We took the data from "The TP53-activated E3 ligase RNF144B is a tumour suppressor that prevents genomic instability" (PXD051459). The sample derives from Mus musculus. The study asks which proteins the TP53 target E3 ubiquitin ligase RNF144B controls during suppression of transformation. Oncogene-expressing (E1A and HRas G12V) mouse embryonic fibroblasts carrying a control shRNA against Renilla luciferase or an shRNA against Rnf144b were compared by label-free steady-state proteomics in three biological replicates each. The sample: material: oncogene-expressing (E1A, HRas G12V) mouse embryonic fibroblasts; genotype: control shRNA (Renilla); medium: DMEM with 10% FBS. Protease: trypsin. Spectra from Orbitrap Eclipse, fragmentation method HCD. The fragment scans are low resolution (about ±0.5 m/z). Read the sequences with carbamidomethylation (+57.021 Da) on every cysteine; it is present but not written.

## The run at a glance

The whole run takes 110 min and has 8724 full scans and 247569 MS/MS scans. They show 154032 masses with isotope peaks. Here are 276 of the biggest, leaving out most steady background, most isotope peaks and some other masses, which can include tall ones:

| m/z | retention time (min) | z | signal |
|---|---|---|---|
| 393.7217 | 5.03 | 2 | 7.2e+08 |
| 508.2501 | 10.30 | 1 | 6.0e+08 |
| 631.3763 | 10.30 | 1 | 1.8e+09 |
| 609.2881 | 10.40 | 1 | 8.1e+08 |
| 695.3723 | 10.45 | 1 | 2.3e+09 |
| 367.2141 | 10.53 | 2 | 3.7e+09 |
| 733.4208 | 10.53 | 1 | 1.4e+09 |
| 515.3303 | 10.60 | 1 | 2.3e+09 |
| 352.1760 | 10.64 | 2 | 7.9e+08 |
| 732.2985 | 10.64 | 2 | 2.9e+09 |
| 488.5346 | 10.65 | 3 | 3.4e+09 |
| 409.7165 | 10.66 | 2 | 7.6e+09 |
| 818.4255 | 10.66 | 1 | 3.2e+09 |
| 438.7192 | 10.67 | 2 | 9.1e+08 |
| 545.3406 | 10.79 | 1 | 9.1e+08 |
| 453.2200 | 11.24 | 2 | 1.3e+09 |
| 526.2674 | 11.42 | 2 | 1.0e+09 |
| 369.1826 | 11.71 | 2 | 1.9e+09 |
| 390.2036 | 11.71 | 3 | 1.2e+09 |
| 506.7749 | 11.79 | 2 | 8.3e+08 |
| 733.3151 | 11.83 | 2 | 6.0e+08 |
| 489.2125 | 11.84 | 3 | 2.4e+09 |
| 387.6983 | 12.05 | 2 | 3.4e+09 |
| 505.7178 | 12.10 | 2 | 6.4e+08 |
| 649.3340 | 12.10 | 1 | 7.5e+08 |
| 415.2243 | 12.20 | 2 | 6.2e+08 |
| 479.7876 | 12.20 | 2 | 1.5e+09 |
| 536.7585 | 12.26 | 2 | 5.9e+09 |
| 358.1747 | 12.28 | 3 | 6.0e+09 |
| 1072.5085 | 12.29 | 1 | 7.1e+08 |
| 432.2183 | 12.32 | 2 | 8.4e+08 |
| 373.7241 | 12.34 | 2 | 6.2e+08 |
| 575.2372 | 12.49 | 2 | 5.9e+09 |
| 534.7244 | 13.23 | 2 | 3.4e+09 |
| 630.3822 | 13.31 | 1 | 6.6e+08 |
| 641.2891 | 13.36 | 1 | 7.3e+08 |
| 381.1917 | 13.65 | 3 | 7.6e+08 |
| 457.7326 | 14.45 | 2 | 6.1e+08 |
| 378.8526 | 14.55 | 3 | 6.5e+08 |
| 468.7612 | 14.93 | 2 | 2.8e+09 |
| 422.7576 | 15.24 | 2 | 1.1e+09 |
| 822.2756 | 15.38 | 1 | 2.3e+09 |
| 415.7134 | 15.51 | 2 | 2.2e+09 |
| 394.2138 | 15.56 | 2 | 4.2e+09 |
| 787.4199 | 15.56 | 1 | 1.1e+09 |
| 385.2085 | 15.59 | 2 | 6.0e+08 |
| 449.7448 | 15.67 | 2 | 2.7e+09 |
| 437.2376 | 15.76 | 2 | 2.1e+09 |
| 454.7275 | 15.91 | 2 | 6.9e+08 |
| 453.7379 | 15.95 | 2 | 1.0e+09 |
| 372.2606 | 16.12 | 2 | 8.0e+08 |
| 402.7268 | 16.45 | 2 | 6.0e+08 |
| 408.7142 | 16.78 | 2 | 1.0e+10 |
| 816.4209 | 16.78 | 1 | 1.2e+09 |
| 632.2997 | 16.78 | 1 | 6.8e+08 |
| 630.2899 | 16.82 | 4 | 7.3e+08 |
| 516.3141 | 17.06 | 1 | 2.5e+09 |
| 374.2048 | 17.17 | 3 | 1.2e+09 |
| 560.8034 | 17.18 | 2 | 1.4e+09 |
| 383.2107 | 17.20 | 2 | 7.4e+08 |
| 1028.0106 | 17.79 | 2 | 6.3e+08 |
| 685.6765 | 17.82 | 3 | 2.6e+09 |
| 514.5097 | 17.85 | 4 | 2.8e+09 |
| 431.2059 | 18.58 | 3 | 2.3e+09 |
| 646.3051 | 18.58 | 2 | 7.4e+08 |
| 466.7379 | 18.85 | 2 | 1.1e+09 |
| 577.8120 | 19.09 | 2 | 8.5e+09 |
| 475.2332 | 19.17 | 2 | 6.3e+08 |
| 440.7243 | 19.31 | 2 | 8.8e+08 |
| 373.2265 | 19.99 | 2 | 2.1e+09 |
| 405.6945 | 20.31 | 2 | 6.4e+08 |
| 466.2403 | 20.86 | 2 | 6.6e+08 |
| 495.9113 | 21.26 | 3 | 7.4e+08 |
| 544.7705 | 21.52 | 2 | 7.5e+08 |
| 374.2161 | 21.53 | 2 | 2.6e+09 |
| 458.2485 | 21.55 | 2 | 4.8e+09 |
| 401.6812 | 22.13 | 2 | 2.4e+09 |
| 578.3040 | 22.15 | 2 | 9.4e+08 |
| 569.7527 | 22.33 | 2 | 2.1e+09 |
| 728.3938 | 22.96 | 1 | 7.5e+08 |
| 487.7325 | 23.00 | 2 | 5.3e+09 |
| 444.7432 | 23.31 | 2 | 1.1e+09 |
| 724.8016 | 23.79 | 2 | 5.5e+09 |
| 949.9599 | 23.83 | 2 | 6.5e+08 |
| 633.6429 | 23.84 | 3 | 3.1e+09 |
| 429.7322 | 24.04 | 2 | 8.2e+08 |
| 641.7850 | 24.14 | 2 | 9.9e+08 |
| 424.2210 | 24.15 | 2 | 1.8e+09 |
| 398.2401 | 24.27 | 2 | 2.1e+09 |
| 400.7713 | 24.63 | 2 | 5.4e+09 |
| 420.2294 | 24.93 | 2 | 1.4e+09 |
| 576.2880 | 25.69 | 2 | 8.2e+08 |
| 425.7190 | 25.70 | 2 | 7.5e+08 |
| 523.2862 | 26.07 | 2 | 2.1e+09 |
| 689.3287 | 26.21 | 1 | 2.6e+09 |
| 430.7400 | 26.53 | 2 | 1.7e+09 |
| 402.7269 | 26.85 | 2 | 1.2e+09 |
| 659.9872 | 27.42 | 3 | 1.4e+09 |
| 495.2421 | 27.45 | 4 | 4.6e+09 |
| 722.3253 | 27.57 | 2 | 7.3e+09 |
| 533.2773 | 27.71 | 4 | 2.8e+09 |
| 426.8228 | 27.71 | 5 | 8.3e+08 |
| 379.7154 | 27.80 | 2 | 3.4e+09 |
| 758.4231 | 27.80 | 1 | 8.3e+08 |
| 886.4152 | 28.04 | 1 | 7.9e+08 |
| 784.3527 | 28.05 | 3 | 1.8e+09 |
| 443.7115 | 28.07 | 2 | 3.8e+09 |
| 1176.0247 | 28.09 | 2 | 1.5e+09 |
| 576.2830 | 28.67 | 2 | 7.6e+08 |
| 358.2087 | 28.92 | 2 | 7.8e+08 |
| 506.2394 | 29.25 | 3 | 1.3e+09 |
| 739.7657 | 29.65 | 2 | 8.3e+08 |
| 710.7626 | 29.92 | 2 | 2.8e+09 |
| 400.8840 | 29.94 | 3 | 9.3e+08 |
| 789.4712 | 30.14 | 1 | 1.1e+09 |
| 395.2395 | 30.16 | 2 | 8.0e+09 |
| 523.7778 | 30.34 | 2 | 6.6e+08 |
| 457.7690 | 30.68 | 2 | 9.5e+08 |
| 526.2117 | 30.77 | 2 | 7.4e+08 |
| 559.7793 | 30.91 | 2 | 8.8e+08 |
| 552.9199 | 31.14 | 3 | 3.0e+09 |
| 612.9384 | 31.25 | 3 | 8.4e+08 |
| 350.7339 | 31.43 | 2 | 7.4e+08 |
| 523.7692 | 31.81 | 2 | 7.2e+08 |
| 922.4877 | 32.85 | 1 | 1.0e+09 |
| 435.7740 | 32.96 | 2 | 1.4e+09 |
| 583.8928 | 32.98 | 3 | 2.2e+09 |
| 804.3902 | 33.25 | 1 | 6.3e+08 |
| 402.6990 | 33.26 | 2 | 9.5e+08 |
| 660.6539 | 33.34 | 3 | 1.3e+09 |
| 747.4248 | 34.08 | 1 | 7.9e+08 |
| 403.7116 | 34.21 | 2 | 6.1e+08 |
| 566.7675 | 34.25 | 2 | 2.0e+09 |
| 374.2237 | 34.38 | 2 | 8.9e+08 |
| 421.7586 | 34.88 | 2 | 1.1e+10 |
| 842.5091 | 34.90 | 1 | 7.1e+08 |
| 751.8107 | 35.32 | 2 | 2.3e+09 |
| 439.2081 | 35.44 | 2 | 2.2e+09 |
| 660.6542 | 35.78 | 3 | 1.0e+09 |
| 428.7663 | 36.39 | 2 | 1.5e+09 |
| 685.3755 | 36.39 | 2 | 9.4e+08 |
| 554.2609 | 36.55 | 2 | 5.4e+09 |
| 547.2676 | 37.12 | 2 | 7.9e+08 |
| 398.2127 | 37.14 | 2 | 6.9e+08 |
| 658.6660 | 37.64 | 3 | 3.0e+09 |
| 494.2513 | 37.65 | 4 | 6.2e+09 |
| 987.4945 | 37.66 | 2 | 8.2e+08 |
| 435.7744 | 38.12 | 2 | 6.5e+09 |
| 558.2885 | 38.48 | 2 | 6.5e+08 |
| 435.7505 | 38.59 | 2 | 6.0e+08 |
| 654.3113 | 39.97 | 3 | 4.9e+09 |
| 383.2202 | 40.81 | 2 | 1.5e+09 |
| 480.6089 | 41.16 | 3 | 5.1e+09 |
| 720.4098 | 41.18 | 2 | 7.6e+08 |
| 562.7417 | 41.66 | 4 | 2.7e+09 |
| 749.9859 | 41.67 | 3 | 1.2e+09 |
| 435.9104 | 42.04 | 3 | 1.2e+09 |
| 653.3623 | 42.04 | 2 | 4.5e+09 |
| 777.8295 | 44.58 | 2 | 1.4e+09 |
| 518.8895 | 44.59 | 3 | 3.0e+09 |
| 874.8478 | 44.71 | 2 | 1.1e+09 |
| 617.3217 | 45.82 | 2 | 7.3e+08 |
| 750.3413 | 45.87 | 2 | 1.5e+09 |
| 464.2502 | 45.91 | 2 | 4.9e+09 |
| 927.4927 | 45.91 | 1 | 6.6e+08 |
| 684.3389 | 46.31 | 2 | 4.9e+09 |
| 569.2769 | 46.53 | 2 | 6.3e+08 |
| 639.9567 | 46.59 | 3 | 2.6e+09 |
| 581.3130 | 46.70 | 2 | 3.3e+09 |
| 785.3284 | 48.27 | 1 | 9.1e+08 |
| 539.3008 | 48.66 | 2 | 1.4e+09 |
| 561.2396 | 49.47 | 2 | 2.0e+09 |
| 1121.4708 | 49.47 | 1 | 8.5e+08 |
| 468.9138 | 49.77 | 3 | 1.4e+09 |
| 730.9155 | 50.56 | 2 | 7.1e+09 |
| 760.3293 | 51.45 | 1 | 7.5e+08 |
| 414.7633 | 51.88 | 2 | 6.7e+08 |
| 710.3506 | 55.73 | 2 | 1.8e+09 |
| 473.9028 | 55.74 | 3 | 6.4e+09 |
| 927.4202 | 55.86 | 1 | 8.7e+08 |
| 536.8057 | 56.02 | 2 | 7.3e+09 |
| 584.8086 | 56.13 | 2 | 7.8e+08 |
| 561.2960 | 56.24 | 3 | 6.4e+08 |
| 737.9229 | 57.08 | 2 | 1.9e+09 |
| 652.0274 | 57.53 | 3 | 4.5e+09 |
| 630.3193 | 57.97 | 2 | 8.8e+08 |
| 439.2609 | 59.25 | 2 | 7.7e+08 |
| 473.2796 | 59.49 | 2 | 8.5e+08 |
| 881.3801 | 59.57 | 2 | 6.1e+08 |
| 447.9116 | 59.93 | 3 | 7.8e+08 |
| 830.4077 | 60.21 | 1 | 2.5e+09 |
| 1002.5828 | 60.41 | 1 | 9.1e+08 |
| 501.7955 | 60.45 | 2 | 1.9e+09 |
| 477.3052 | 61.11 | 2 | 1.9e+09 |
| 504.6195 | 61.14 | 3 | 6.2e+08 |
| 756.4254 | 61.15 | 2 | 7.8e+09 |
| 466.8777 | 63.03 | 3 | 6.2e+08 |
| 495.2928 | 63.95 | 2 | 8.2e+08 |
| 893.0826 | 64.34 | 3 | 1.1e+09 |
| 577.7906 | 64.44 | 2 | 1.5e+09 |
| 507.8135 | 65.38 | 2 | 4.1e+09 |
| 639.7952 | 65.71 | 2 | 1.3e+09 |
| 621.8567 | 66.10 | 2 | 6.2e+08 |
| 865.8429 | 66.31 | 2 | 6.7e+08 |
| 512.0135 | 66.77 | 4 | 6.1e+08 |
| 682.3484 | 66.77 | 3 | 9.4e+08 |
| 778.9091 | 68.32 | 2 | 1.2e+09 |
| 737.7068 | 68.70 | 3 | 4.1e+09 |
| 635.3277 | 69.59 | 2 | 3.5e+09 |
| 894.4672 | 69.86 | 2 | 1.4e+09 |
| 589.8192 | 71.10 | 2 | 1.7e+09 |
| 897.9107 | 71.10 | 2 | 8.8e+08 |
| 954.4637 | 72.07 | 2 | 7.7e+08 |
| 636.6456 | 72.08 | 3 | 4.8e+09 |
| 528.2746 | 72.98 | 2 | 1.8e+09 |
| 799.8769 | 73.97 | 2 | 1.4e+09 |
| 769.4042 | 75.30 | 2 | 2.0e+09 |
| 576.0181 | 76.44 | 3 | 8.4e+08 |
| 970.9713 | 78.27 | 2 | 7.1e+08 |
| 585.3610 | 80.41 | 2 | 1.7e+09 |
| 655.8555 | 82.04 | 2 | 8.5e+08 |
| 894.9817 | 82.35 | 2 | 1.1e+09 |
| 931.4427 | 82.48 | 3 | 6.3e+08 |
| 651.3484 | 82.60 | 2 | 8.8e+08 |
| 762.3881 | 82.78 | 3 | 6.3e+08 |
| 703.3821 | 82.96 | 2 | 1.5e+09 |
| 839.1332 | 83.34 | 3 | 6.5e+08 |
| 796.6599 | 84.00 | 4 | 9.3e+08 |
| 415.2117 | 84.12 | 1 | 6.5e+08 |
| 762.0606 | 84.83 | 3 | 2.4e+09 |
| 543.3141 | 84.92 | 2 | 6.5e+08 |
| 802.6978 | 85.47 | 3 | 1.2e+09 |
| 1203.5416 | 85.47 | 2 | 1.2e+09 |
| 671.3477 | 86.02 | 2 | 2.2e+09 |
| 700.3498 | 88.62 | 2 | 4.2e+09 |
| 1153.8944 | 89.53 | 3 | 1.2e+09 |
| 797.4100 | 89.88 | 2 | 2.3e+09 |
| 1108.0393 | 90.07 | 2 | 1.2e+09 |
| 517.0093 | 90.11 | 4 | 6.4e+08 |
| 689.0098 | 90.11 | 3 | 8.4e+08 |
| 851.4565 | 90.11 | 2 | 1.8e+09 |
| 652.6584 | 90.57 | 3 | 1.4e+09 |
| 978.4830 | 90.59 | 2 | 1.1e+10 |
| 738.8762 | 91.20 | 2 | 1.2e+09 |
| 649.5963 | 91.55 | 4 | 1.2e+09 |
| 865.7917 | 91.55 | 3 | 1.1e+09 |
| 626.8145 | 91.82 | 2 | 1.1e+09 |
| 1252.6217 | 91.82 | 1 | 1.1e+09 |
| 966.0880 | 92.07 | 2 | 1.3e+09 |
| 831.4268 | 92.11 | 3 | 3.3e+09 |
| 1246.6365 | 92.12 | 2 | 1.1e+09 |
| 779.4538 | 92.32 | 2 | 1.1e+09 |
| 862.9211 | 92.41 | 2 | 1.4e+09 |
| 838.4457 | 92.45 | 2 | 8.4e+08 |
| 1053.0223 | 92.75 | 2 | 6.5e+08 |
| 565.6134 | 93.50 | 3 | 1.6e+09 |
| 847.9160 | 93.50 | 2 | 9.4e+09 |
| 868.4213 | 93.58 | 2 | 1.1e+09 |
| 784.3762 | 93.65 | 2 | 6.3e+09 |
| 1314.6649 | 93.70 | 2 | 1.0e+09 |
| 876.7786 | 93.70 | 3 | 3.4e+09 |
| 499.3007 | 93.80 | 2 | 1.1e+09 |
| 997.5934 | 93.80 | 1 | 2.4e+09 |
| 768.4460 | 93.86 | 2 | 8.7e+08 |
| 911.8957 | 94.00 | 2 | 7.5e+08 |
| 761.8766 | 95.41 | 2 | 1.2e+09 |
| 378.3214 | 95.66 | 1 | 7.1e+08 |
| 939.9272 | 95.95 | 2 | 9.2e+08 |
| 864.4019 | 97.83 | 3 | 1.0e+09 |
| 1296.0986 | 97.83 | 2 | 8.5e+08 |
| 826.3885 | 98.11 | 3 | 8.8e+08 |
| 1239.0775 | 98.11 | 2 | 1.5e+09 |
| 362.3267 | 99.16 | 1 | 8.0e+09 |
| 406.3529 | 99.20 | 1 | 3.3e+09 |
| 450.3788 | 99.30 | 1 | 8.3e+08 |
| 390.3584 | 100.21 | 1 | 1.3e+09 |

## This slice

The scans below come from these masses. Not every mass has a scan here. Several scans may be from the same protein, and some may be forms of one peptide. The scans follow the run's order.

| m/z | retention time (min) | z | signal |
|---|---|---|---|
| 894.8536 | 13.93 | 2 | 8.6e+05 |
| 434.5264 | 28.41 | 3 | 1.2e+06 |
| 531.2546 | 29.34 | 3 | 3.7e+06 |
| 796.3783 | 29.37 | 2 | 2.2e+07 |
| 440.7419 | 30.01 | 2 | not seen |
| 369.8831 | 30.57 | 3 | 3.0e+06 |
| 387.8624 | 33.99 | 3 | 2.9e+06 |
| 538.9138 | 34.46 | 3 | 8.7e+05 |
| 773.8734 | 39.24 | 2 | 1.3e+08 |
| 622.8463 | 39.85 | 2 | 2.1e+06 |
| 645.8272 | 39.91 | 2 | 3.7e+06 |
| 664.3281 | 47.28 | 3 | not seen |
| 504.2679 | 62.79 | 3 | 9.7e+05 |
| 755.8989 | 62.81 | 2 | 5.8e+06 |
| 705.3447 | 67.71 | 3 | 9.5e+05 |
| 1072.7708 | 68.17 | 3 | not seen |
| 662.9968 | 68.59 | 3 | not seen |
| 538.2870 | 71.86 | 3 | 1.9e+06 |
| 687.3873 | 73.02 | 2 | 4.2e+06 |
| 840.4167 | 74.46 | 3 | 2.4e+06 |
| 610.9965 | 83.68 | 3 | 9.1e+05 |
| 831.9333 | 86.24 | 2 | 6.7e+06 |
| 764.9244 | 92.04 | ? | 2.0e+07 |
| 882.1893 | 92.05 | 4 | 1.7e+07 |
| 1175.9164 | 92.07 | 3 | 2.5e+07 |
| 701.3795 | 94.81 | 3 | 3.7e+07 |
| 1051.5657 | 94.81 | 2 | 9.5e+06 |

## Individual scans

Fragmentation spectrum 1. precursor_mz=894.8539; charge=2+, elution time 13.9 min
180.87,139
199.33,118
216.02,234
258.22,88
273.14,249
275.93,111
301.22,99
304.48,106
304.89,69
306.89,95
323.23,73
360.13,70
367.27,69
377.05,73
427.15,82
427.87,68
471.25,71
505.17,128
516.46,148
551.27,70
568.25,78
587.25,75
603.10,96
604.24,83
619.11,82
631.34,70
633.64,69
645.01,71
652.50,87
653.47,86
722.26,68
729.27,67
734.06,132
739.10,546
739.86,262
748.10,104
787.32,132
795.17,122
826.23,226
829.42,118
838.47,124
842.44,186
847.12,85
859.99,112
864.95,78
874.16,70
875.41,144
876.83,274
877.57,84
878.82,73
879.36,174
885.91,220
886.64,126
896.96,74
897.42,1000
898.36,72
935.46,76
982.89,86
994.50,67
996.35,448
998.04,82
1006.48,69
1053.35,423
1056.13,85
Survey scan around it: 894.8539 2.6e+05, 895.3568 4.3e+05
Best candidate: SQGSECSGVASSTCDEK, 99%
Source protein: Mitotic checkpoint serine/threonine-protein kinase BUB1 (Bub1, O08901)
Assigned peaks:
- y2, 275.93
- y4, 551.27
- y6, 739.10
- y7, 826.23
- y8, 897.42
- y9, 996.35
- y10, 1053.35
- y15 2+, 787.32
- b2, 216.02
- b3, 273.14
- b4, 360.13
- y6-NH3, 722.26
- y8-H2O, 879.36
- b5-H2O, 471.25
- b9-H2O, 874.16
- parent-H2O 2+, 885.91
- y8 iso1, 898.36

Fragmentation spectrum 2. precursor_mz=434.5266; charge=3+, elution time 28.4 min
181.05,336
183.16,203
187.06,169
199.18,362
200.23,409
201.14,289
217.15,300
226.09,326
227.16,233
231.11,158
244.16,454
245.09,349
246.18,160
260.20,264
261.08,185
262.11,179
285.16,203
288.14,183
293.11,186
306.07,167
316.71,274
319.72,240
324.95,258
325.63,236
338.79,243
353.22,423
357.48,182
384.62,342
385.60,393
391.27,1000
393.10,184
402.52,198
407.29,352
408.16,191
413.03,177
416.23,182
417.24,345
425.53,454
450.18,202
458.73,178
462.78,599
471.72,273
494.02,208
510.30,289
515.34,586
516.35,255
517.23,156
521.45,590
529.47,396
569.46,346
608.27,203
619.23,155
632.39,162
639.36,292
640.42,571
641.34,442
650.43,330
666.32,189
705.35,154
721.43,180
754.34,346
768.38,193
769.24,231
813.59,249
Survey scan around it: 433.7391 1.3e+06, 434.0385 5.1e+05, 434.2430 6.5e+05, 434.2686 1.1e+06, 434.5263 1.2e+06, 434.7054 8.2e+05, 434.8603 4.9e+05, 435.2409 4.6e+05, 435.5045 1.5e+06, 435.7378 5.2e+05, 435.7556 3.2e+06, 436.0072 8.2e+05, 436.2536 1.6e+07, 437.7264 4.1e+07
Best candidate: EDDEYEAFRK, 99%
Source protein: SURP and G-patch domain-containing protein 1 (Sugp1, Q8CH02)
Assigned peaks:
- y3, 450.18
- y4, 521.45
- y5, 650.43
- y6, 813.59
- y6 2+, 407.29
- y7 2+, 471.72
- y8 2+, 529.47
- b6 2+, 391.27
- a2, 217.15

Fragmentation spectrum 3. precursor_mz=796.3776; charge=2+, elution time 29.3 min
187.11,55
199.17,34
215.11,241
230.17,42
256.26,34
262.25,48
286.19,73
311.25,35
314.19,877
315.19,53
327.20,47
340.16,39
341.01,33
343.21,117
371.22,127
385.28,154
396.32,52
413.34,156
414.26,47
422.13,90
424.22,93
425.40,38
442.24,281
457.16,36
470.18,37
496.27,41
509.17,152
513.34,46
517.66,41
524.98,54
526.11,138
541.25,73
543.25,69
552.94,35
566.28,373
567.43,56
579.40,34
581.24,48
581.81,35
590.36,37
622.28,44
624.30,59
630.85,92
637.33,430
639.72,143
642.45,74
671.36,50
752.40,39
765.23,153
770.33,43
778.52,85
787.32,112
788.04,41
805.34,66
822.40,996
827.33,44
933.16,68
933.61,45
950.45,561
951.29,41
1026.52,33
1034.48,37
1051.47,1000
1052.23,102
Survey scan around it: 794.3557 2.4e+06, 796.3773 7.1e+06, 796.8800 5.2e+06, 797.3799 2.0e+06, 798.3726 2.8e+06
Best candidate: VDVVGATQGQAGSCSR, 99%
Source protein: Eukaryotic translation initiation factor 4B (Eif4b, Q8BGD9)
Assigned peaks:
- y2, 262.25
- y3, 422.13
- y4, 509.17
- y5, 566.28
- y6, 637.33
- y7, 765.23
- y8, 822.40
- y9, 950.45
- y10, 1051.47
- y10 2+, 526.11
- y12 2+, 590.36
- y13 2+, 639.72
- b2, 215.11
- b3, 314.19
- b4, 413.34
- b5, 470.18
- b6, 541.25
- b7, 642.45
- b8, 770.33
- b11, 1026.52
- y8-NH3, 805.34
- y10-NH3, 1034.48
- y13-H2O 2+, 630.85
- b7-H2O, 624.30
- b8-H2O, 752.40
- a2, 187.11
- a3, 286.19
- a4, 385.28
- a5, 442.24
- a6, 513.34
- parent-H2O 2+, 787.32
- b4 iso1, 414.26
- y5 iso1, 567.43
- y9 iso1, 951.29

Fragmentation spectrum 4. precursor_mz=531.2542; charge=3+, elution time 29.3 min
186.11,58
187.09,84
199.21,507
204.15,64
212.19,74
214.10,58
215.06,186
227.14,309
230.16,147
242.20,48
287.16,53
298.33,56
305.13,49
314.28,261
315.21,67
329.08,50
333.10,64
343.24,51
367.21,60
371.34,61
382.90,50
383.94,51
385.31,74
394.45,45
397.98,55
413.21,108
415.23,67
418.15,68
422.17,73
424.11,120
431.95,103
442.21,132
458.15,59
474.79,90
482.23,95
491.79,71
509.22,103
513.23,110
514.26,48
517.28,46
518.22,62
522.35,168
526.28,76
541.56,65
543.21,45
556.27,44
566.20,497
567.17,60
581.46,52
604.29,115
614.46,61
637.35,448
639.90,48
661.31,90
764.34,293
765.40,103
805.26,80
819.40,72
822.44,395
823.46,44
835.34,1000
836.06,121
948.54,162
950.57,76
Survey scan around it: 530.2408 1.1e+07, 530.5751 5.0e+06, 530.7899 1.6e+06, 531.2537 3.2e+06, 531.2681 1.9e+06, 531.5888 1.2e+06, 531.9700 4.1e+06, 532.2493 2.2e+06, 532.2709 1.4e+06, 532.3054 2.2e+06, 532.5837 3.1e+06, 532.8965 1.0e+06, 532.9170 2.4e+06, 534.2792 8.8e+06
Same neutral mass as scan 3, at another charge and at about the same time. The peaks in common include scan 3's y3, y4, y5, y6, y8, y9, y10 2+ and y13 2+.
Best candidate: VDVVGATQGQAGSCSR, 99%
Source protein: Eukaryotic translation initiation factor 4B (Eif4b, Q8BGD9)
Assigned peaks:
- y3, 422.17
- y4, 509.22
- y5, 566.20
- y6, 637.35
- y8, 822.44
- y9, 950.57
- y10 2+, 526.28
- y13 2+, 639.90
- b2, 215.06
- b3, 314.28
- b4, 413.21
- a2, 187.09
- a5, 442.21
- y5 iso1, 567.17
- y8 iso1, 823.46

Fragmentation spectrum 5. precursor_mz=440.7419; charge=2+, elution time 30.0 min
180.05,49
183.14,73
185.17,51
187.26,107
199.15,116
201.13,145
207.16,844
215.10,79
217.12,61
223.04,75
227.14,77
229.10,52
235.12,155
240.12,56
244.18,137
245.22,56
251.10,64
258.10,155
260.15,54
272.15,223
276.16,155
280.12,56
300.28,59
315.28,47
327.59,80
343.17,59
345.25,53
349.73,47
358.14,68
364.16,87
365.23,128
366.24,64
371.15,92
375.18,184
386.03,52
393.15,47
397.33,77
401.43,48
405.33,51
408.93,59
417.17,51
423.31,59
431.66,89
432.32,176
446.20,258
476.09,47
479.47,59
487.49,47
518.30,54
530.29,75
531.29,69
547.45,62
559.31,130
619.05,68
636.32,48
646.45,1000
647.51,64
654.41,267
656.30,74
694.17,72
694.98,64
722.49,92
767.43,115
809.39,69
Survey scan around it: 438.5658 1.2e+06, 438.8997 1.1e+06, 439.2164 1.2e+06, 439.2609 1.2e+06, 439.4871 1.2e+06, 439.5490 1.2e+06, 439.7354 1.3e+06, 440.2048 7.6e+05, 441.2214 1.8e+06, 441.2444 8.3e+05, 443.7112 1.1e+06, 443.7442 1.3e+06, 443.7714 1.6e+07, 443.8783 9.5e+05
Best candidate: no reliable match

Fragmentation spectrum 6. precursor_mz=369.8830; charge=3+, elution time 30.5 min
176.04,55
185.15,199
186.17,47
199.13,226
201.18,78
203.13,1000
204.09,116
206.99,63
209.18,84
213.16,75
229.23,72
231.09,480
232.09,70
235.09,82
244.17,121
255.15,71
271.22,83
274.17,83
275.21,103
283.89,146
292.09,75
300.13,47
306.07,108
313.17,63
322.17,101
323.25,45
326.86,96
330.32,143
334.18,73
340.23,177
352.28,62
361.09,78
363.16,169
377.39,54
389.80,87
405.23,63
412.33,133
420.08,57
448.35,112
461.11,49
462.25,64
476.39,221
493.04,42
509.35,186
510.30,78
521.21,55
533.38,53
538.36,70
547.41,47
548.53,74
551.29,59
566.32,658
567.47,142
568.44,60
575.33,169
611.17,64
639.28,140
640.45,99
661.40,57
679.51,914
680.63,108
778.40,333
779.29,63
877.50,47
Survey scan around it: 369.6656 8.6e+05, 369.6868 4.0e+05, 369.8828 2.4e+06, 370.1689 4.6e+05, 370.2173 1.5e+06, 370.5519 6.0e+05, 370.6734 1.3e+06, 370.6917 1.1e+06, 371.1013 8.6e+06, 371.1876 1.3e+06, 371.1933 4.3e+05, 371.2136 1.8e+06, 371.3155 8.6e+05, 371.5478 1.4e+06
Best candidate: VMVVLGPHAGK, 99%
Source protein: G-patch domain and KOW motifs-containing protein (Gpkow, Q56A08)
Assigned peaks:
- y3, 275.21
- y4, 412.33
- y5, 509.35
- y5 2+, 255.15
- y6, 566.32
- y6 2+, 283.89
- y7, 679.51
- y8, 778.40
- y8 2+, 389.80
- y9, 877.50
- b2, 231.09
- b3, 330.32
- b2-H2O, 213.16
- a2, 203.13
- y5 iso1, 510.30
- y6 iso1, 567.47
- y7 iso1, 680.63
- y8 iso1, 779.29

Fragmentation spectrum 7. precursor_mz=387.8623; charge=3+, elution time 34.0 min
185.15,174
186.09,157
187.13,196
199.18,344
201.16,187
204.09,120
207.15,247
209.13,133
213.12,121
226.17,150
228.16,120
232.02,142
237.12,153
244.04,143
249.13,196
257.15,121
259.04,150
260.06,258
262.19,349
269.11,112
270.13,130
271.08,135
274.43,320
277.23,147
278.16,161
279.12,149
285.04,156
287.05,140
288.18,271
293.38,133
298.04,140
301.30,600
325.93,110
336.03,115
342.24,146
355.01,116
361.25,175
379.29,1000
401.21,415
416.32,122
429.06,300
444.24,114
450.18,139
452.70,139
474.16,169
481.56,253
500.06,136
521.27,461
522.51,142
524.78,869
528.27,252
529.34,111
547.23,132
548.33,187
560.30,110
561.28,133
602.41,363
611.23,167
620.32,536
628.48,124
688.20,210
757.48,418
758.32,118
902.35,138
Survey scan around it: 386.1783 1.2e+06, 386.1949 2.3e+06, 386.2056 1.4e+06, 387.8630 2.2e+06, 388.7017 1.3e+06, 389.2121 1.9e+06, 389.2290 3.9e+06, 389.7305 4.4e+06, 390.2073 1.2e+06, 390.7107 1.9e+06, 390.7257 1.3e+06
Best candidate: LSGFHVCVDK, 99%
Source protein: EEF1A lysine methyltransferase 2 (Eef1akmt2, Q9D853)
Assigned peaks:
- y2, 262.19
- y3, 361.25
- y4, 521.27
- y5, 620.32
- y6, 757.48
- y6 2+, 379.29
- y7 2+, 452.70
- y8 2+, 481.56
- y9 2+, 524.78
- b2, 201.16
- b7 2+, 401.21
- y6 iso1, 758.32

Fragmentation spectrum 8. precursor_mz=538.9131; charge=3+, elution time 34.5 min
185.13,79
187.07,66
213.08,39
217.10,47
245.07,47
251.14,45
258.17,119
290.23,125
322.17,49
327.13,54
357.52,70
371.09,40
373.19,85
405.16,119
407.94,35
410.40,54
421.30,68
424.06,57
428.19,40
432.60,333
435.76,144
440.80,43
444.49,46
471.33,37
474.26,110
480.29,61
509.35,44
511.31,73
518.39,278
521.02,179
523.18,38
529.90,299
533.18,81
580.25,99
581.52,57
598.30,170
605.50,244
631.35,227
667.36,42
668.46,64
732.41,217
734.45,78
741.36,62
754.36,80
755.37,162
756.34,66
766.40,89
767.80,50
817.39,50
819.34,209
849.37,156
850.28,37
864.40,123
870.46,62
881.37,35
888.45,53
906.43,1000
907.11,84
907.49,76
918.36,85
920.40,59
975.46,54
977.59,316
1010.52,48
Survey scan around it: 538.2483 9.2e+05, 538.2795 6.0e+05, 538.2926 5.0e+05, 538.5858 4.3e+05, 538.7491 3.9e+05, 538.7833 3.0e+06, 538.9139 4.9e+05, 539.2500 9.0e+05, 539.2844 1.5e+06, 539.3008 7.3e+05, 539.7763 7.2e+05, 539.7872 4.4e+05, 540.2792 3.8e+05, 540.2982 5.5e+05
Best candidate: HLMESPAN[Deamidated]EMTPTR, 99%
Source protein: Cytosol aminopeptidase (Lap3, Q9CPY7)
Assigned peaks:
- y3, 373.19
- y4, 474.26
- y5, 605.50
- y6, 734.45
- y7, 849.37
- y8, 920.40
- y9 2+, 509.35
- b2, 251.14
- b4, 511.31
- b5, 598.30
- b7, 766.40
- b8, 881.37
- b9, 1010.52
- y2-H2O, 258.17
- b5-H2O, 580.25
- b8-NH3, 864.40
- a6, 667.36
- b8-H2O 2+ or b8-NH3 2+, 432.60
- parent-H2O 3+, 533.18
- y7 iso1, 850.28

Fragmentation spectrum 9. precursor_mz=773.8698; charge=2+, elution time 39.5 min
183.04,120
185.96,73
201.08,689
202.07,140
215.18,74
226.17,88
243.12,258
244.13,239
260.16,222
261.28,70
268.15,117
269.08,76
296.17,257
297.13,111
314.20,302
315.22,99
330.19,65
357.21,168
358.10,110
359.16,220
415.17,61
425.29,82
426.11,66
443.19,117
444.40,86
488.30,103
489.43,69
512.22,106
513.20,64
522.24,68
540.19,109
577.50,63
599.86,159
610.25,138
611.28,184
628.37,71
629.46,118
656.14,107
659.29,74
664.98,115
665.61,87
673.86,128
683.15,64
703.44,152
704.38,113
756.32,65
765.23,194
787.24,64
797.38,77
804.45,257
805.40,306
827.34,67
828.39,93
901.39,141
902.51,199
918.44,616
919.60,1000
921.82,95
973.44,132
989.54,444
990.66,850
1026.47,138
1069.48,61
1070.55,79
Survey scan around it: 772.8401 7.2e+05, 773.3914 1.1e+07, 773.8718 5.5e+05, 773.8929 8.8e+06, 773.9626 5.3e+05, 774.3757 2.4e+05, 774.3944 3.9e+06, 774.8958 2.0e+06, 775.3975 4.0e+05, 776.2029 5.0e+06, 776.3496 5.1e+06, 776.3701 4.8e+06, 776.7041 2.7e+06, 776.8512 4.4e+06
Best candidate: LSSGTEDGGDDRLPK, 35%; or none of these, 65%
Source protein: Sodium channel protein type 5 subunit alpha (Scn5a, Q9JJV9), if the peptide is right
Assigned peaks:
- y2, 244.13
- y3, 357.21
- y5, 628.37
- y13 2+, 673.86
- b2, 201.08
- b9, 804.45
- y2-H2O, 226.17
- y5-NH3, 611.28
- b2-H2O, 183.04
- b9-NH3, 787.24
- b10-H2O, 901.39
- a3, 260.16

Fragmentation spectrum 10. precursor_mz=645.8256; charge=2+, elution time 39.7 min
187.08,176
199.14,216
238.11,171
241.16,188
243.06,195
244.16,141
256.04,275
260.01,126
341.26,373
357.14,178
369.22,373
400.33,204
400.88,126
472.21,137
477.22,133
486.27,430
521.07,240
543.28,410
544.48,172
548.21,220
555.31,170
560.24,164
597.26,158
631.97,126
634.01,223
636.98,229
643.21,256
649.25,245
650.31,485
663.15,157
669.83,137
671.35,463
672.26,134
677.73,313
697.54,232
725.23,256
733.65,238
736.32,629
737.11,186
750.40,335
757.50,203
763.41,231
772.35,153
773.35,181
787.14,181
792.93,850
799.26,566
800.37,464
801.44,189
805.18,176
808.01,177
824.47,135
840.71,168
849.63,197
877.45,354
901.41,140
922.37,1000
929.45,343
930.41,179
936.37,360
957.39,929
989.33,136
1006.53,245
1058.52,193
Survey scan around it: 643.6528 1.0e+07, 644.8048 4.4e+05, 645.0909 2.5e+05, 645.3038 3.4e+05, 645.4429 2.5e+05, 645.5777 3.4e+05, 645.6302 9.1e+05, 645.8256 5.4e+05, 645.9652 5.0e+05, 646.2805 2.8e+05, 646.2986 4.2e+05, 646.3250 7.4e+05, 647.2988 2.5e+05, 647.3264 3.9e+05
Best candidate: PTGLWSTASSQR, 99%
Source protein: LIM domain-containing protein 1 (Limd1, Q9QXD8)
Assigned peaks:
- y4, 477.22
- y5, 548.21
- y6, 649.25
- y7, 736.32
- y8, 922.37
- y11 2+, 597.26
- b2, 199.14
- b3, 256.04
- b4, 369.22
- b5, 555.31
- b9, 901.41
- b3-H2O, 238.11
- b7-H2O, 725.23
- parent-H2O 2+, 636.98

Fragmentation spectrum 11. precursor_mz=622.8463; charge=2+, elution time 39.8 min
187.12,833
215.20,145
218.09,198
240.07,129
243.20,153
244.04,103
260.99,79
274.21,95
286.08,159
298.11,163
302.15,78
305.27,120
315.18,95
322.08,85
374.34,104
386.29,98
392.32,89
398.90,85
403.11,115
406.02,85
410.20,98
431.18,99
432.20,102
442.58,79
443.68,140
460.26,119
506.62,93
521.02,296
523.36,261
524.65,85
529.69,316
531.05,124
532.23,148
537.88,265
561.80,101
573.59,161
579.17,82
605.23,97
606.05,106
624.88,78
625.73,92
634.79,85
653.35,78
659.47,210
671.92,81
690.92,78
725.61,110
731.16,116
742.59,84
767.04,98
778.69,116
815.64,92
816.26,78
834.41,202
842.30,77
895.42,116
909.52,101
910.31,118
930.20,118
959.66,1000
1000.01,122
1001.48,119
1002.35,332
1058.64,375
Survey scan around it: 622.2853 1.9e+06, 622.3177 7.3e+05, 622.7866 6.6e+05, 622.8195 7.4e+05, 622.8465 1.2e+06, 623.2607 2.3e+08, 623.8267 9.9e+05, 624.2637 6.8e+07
Best candidate: ADSKESLKAAPK, 98%
Source protein: Microtubule-associated protein 1A (Map1a, Q9QYR6)
Assigned peaks:
- y3, 315.18
- y4, 386.29
- y10, 1058.64
- y10 2+, 529.69
- b2, 187.12
- b3, 274.21
- b5, 531.05
- b7, 731.16
- b10, 1001.48
- y3-NH3, 298.11
- b8-NH3, 842.30

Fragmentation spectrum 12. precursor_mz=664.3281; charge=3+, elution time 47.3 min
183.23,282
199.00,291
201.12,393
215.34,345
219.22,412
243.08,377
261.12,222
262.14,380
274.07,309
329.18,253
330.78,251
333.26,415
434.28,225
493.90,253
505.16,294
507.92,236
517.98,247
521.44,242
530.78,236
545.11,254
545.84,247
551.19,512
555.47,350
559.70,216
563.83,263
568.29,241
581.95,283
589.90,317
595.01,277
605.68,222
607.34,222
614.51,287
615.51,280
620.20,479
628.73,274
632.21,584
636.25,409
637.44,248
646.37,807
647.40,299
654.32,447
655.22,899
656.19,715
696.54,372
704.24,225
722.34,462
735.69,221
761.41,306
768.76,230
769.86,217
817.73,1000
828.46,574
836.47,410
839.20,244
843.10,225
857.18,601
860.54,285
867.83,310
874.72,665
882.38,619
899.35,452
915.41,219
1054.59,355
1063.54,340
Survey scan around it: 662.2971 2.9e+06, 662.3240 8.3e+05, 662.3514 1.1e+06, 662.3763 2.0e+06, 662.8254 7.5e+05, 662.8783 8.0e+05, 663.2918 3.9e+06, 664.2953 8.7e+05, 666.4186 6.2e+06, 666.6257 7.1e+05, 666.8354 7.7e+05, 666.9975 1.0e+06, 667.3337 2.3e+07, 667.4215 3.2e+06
Best candidate: QQTPPGLCPLAGN[Deamidated]SVHADK, 95%
Source protein: Oligoribonuclease, mitochondrial (Rexo2, Q9D8S4)
Assigned peaks:
- y2, 262.14
- y3, 333.26
- y8, 828.46
- y9, 899.35
- y11 2+, 555.47
- y15 2+, 768.76
- y16 2+, 817.73
- y17 2+, 867.83
- b7, 722.34
- b8, 882.38
- b15 2+, 761.41

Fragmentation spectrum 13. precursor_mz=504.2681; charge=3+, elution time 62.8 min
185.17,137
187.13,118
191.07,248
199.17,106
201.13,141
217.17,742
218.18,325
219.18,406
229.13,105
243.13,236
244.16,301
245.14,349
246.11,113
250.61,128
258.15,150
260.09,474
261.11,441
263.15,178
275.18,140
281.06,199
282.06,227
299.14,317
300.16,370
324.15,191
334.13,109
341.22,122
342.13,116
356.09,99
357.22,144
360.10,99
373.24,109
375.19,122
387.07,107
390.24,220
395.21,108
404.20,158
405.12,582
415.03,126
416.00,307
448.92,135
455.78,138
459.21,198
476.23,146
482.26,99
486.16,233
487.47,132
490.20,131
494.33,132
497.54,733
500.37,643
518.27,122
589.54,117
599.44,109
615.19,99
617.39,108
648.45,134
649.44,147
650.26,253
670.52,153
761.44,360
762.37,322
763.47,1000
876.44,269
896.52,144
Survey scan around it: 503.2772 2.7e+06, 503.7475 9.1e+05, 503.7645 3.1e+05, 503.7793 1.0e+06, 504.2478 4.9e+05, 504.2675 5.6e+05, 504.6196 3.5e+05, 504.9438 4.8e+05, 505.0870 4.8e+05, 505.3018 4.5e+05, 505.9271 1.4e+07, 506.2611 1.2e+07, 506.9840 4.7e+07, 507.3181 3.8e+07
Best candidate: AFDLAPPEAVPQQK, 99%
Source protein: Phosphopentomutase (Pgm2, Q7TSV4)
Assigned peaks:
- y2, 275.18
- y4, 500.37
- y5, 599.44
- y5 2+, 300.16
- y6, 670.52
- y8, 896.52
- y8 2+, 448.92
- y9 2+, 497.54
- y11 2+, 589.54
- b2, 219.18
- b3, 334.13
- b5, 518.27
- b6, 615.19
- y2-NH3, 258.15
- y4-H2O, 482.26
- b2-H2O, 201.13
- a2, 191.07

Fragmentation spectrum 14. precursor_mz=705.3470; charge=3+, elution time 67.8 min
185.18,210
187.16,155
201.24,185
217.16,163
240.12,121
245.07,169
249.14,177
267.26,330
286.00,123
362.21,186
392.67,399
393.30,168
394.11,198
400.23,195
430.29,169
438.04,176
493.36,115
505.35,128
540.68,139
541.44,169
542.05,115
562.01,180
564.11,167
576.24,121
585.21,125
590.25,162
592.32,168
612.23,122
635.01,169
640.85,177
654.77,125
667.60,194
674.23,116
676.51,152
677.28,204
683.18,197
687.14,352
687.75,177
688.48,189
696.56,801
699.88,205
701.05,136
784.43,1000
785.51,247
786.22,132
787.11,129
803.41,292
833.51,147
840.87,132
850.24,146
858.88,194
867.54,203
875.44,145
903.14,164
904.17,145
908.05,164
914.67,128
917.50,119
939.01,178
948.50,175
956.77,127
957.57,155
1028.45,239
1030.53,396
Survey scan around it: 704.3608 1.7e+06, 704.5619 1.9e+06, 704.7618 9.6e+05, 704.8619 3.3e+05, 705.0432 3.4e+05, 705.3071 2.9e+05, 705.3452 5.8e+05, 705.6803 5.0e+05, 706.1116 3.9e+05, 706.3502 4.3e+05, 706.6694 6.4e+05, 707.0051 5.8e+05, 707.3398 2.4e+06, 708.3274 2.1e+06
Best candidate: SIQAFQQIAVDEPPPEGCK, 99%
Source protein: UDP-glucose:glycoprotein glucosyltransferase 1 (Uggt1, Q6P5E4)
Assigned peaks:
- y4, 493.36
- y5, 590.25
- y6, 687.14
- y7 2+, 392.67
- y9, 1028.45
- y17 2+, 957.57
- b2, 201.24
- b4, 400.23
- b7, 803.41
- y7 or y14 2+, 784.43

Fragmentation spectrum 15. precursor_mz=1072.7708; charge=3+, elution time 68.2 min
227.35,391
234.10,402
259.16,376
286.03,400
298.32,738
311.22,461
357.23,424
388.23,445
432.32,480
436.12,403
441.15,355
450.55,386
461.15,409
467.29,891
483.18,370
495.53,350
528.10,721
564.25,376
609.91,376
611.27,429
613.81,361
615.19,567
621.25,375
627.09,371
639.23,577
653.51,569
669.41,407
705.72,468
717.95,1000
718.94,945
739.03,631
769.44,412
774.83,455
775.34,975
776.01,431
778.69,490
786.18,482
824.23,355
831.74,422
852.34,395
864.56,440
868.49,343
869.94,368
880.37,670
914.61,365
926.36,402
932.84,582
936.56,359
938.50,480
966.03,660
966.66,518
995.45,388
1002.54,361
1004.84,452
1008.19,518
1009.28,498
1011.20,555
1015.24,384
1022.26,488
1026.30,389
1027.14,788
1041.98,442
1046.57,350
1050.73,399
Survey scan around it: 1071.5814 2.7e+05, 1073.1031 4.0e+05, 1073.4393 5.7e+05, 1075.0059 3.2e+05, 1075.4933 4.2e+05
Best candidate: DFGYGVEEEEEEAAAGGGGGAGAGGGCGPGGADSSK, 90%
Source protein: Ras-related GTP-binding protein C (Rragc, Q99K70)
Assigned peaks:
- y2, 234.10
- y4, 436.12
- y6, 564.25
- y7, 621.25
- y9, 775.34
- y19 2+, 739.03
- b4, 483.18
- b6, 639.23
- b9, 1026.30

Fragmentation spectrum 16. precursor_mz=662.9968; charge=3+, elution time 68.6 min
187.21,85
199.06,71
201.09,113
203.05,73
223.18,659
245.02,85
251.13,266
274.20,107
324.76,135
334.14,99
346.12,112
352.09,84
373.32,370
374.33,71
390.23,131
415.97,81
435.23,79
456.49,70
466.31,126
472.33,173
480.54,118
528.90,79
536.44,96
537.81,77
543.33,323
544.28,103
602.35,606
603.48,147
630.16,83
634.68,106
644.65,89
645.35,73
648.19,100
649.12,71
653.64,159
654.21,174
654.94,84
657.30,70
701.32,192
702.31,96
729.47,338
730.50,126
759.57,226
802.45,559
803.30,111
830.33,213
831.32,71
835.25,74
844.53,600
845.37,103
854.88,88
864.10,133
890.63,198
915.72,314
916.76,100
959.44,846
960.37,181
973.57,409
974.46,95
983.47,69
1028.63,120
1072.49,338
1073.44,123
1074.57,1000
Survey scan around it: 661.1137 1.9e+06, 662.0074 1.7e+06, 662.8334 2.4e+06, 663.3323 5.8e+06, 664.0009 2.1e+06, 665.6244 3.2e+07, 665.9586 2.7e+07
Best candidate: RETQDEAELLTVPDGWK, 99%
Source protein: KRR1 small subunit processome component homolog (Krr1, Q8BGA5)
Assigned peaks:
- y3, 390.23
- y5, 602.35
- y6, 701.32
- y7, 802.45
- y9, 1028.63
- y16 2+, 915.72
- b5, 630.16
- b7, 830.33
- b7 2+, 415.97
- b8, 959.44
- b8 2+, 480.54
- b9, 1072.49
- parent-H2O 3+, 657.30
- y5 iso1, 603.48
- y6 iso1, 702.31
- y7 iso1, 803.30
- b7 iso1, 831.32
- b8 iso1, 960.37
- b9 iso1, 1073.44

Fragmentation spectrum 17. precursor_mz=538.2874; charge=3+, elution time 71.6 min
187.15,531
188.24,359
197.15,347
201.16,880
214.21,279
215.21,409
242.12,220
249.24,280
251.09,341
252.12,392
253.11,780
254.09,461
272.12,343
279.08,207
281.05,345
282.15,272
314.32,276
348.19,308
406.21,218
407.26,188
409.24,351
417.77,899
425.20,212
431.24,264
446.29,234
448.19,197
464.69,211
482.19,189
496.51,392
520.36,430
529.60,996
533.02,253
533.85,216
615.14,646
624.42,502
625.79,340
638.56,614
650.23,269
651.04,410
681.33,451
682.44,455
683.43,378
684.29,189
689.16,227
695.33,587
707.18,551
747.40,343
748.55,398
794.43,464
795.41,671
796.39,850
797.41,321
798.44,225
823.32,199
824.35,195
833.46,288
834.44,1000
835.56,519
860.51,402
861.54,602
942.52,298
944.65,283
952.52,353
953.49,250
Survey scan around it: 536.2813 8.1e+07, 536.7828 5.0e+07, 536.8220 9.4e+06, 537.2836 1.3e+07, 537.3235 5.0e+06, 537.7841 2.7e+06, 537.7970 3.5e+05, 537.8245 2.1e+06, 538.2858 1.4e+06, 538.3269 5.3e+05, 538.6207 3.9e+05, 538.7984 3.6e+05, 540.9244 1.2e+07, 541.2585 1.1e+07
Best candidate: SLLAYLEQAGASPHR, 99%
Source protein: Vacuolar protein sorting-associated protein 18 homolog (Vps18, Q8R307)
Assigned peaks:
- y3, 409.24
- y4, 496.51
- y6, 624.42
- y7, 695.33
- y7 2+, 348.19
- y8, 823.32
- y9, 952.52
- y11 2+, 615.14
- y12 2+, 650.23
- y13 2+, 707.18
- b2, 201.16
- b3, 314.32
- y9 iso1, 953.49

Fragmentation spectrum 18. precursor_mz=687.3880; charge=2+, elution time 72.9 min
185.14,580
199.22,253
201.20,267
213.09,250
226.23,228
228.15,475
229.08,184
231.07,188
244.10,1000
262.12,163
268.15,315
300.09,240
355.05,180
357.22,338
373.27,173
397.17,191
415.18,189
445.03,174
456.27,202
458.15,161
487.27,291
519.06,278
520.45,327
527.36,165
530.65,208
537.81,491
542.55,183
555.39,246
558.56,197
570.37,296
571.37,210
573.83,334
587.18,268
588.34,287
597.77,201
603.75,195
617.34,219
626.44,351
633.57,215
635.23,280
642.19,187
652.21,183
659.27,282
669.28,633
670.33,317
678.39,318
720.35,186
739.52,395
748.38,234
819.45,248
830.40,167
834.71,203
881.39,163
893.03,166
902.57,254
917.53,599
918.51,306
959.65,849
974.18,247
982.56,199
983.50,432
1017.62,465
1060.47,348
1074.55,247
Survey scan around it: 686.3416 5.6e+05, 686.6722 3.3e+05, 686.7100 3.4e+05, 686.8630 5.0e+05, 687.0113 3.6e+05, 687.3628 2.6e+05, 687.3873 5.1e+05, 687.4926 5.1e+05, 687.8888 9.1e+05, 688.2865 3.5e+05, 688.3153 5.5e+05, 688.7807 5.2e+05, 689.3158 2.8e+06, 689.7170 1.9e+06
Best candidate: PSTEGYIAVVLPK, 99%
Source protein: Protein Abitram (Abitram, Q80ZQ9)
Assigned peaks:
- y2, 244.10
- y3, 357.22
- y4, 456.27
- y5, 555.39
- y6, 626.44
- y7, 739.52
- y8, 902.57
- y9, 959.65
- b2, 185.14
- b4, 415.18
- b6, 635.23
- b7, 748.38
- b8, 819.45
- b10, 1017.62
- y2-H2O, 226.23
- b3-H2O, 268.15
- b4-H2O, 397.17
- b6-H2O, 617.34
- a7, 720.35
- parent-H2O 2+, 678.39

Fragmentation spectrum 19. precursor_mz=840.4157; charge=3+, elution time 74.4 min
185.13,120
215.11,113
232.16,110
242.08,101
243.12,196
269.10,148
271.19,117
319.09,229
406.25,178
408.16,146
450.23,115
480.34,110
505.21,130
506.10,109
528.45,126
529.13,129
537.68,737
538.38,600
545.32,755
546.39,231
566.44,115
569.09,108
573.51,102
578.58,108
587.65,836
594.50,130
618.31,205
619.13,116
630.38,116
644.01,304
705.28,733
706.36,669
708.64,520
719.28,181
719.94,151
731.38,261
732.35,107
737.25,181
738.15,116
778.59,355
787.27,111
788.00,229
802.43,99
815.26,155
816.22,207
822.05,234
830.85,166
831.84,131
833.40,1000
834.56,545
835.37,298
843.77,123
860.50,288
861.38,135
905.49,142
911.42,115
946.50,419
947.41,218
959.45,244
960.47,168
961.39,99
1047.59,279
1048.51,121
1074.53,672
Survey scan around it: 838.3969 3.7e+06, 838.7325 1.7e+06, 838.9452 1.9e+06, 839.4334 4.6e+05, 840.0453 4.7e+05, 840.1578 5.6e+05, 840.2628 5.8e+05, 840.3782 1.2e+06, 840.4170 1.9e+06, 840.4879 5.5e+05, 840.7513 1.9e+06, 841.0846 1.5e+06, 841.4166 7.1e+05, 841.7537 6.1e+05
Best candidate: MHHVLLEVDVLEGTLQCPESGR, 99%
Source protein: Multifunctional methyltransferase subunit TRM112-like protein (Trmt112, Q9DCG9)
Assigned peaks:
- y2, 232.16
- y3, 319.09
- y5, 545.32
- y6, 705.28
- y7, 833.40
- y8, 946.50
- y9, 1047.59
- y15 2+, 830.85
- b2, 269.10
- b3, 406.25
- b4, 505.21
- b5, 618.31
- b6, 731.38
- b7, 860.50
- b8, 959.45
- b8 2+, 480.34
- b9, 1074.53
- b9 2+, 537.68
- b10 2+, 587.65
- b11 2+, 644.01
- b12 2+, 708.64
- b13 2+, 737.25
- b14 2+, 787.27
- y2-NH3, 215.11
- y7-H2O, 815.26
- b14-H2O 2+, 778.59
- y5 iso1, 546.39
- b6 iso1, 732.35
- b7 iso1, 861.38
- y8 iso1, 947.41
- b8 iso1, 960.47
- y9 iso1, 1048.51

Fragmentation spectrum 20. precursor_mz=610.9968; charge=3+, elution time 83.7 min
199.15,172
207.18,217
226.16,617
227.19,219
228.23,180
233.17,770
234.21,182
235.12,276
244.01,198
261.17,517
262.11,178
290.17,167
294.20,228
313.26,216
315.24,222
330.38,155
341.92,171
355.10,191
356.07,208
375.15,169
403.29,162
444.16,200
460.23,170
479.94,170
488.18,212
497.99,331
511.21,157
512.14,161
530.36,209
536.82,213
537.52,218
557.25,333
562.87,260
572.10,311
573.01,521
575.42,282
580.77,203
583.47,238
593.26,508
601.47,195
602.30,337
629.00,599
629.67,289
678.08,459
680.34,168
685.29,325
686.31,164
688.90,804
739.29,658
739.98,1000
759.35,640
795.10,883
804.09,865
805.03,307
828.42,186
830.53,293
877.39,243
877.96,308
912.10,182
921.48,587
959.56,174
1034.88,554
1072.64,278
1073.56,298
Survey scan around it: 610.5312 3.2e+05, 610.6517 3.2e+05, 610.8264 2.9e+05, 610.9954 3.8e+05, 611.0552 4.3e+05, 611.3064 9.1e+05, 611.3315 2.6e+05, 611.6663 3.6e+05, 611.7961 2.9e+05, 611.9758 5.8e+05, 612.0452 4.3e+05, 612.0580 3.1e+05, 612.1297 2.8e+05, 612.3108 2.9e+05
Best candidate: ATAAFILAN[Deamidated]EHNVALFK, 55%; or ATAAFILANEHN[Deamidated]VALFK, 40%
The doubt is over which residue is modified.
Source protein: Importin-5 (Ipo5, Q8BKC5)
Assigned peaks (top candidate):
- y2, 294.20
- y7, 828.42
- y9, 1072.64
- y9 2+, 536.82
- y10 2+, 572.10
- y11 2+, 629.00
- y12 2+, 685.29
- b3, 244.01
- b4, 315.24
- b6, 575.42
- y4-H2O, 460.23
- b3-H2O, 226.16
- b5-H2O, 444.16
- b8 or y13 2+, 759.35

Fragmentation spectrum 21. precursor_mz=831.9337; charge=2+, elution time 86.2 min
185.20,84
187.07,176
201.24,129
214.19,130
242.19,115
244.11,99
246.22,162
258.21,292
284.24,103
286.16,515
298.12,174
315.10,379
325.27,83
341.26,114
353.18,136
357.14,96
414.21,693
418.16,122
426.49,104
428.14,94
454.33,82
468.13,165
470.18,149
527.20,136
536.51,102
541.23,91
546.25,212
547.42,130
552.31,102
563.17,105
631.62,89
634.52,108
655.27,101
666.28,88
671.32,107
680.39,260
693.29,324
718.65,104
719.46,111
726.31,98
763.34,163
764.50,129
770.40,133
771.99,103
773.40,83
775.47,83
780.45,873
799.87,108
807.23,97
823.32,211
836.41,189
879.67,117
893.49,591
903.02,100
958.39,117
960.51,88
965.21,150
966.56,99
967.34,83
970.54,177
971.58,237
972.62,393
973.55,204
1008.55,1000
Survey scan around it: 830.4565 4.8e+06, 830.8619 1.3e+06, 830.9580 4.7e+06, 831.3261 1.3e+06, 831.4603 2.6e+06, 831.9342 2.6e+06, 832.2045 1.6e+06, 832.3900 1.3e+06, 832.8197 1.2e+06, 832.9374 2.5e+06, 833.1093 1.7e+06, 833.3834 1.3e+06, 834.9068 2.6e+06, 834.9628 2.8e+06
Best candidate: VWQLQDLSFQTAAR, 99%
Source protein: UDP-glucose:glycoprotein glucosyltransferase 1 (Uggt1, Q6P5E4)
Assigned peaks:
- y2, 246.22
- y4, 418.16
- y5, 546.25
- y6, 693.29
- y7, 780.45
- y8, 893.49
- y9, 1008.55
- b2, 286.16
- b3, 414.21
- b4, 527.20
- b5, 655.27
- b6, 770.40
- b8, 970.54
- y7-NH3, 763.34
- a2, 258.21

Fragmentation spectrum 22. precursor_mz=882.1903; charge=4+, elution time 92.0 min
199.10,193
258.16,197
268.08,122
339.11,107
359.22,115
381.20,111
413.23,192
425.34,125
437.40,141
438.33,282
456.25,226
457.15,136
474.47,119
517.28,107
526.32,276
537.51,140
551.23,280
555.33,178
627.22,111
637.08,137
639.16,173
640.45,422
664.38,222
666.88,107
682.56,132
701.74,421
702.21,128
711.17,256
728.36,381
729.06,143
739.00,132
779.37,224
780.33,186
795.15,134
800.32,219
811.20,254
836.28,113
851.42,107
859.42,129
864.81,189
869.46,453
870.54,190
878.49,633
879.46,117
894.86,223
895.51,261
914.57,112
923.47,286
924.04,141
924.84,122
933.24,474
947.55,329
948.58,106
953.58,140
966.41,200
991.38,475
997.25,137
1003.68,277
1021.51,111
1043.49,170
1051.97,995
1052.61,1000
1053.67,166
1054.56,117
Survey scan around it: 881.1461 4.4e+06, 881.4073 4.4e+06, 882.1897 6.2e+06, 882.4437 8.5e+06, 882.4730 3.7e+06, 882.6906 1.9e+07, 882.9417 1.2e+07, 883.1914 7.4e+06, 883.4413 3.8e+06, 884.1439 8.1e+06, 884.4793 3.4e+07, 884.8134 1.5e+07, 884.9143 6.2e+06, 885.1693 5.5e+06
Best candidate: VVSIGVPVSELLDDPCGPAGSLTSVEFCGGTHLR, 99%
Source protein: Alanine--tRNA ligase, cytoplasmic (Aars1, Q8BGQ7)
Assigned peaks:
- y3, 425.34
- y4, 526.32
- y6, 640.45
- y7, 800.32
- y8, 947.55
- y8 2+, 474.47
- y12 2+, 682.56
- y13 2+, 739.00
- y17 2+, 894.86
- y18 2+, 923.47
- y19 2+, 1003.68
- y20 2+, 1051.97
- y20 3+, 701.74
- y28 3+, 991.38
- b2, 199.10
- b5, 456.25
- b6, 555.33
- b17 2+, 869.46
- b19 2+, 953.58
- b3-H2O, 268.08
- b4-H2O, 381.20
- b5-H2O, 438.33
- a3, 258.16
- y8 iso1, 948.58

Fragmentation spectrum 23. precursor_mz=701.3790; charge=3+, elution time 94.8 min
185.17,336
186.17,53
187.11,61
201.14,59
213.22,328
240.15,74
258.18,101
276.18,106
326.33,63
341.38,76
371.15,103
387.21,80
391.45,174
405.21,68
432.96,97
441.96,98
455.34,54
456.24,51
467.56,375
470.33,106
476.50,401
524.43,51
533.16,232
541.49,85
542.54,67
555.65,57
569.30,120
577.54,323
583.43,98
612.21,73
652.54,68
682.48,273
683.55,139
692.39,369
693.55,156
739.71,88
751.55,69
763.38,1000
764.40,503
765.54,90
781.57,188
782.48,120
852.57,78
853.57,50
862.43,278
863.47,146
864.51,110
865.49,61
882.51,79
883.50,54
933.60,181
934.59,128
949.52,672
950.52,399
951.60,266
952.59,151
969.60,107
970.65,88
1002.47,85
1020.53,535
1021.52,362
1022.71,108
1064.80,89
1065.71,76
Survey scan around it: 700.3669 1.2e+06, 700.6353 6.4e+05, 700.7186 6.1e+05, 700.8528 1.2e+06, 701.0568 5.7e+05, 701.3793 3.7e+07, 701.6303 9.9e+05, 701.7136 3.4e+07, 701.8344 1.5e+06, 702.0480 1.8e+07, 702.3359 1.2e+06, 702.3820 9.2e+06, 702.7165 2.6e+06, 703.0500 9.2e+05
Best candidate: LVLEQVVTSIASVADTAEEK, 99%
Source protein: Importin-5 (Ipo5, Q8BKC5)
Assigned peaks:
- y2, 276.18
- y3, 405.21
- y4, 476.50
- y6, 692.39
- y7, 763.38
- y8, 862.43
- y9, 949.52
- y10, 1020.53
- b2, 213.22
- b3, 326.33
- b4, 455.34
- b5, 583.43
- b6, 682.48
- b7, 781.57
- b7 2+, 391.45
- b8, 882.51
- b8 2+, 441.96
- b9, 969.60
- b11 2+, 577.54
- y2-H2O, 258.18
- y3-H2O, 387.21
- y13-H2O 2+, 652.54
- y15-H2O 2+, 751.55
- a2, 185.17
- b6 iso1, 683.55
- y6 iso1, 693.55
- y7 iso1, 764.40
- b7 iso1, 782.48
- y8 iso1, 863.47
- b8 iso1, 883.50
- y9 iso1, 950.52
- y10 iso1, 1021.52

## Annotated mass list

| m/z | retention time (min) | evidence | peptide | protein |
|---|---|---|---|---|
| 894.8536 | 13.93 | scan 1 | SQGSECSGVASSTCDEK | Bub1 |
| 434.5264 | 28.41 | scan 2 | EDDEYEAFRK | Sugp1 |
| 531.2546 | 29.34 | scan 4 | VDVVGATQGQAGSCSR | Eif4b |
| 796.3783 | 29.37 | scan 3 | VDVVGATQGQAGSCSR | Eif4b |
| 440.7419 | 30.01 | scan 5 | unlabelled | - |
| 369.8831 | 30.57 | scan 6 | VMVVLGPHAGK | Gpkow |
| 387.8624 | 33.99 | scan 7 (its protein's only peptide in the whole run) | LSGFHVCVDK | Eef1akmt2 (rests on one peptide) |
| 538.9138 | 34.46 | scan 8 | HLMESPAN[Deamidated]EMTPTR | Lap3 |
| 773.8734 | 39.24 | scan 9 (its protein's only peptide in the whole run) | LSSGTEDGGDDRLPK (only a guess) | Scn5a, if the peptide is right (rests on one peptide) |
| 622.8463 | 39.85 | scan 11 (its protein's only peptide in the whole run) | ADSKESLKAAPK | Map1a (rests on one peptide) |
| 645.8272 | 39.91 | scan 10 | PTGLWSTASSQR | Limd1 |
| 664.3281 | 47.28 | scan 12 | QQTPPGLCPLAGN[Deamidated]SVHADK | Rexo2 |
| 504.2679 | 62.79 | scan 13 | AFDLAPPEAVPQQK | Pgm2 |
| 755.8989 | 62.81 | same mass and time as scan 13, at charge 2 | AFDLAPPEAVPQQK | Pgm2 |
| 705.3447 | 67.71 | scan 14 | SIQAFQQIAVDEPPPEGCK | Uggt1 |
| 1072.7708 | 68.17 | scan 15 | DFGYGVEEEEEEAAAGGGGGAGAGGGCGPGGADSSK | Rragc |
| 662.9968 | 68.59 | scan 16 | RETQDEAELLTVPDGWK | Krr1 |
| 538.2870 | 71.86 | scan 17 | SLLAYLEQAGASPHR | Vps18 |
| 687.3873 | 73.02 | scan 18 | PSTEGYIAVVLPK | Abitram |
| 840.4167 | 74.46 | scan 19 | MHHVLLEVDVLEGTLQCPESGR | Trmt112 |
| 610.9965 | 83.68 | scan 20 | ATAAFILAN[Deamidated]EHNVALFK (site uncertain) | Ipo5 |
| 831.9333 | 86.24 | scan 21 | VWQLQDLSFQTAAR | Uggt1 |
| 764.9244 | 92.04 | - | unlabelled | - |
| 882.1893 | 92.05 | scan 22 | VVSIGVPVSELLDDPCGPAGSLTSVEFCGGTHLR | Aars1 |
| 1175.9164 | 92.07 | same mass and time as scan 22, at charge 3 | VVSIGVPVSELLDDPCGPAGSLTSVEFCGGTHLR | Aars1 |
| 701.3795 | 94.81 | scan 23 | LVLEQVVTSIASVADTAEEK | Ipo5 |
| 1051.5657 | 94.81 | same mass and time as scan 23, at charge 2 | LVLEQVVTSIASVADTAEEK | Ipo5 |

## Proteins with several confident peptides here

- Scans 14 and 21: 2 peptides of UDP-glucose:glycoprotein glucosyltransferase 1 (Uggt1, Q6P5E4). These scans cover residues 130-148 and 320-333 of its 1551 residues.
- Scans 20 and 23: 2 peptides of Importin-5 (Ipo5, Q8BKC5). These scans cover residues 196-212 and 507-526 of its 1097 residues.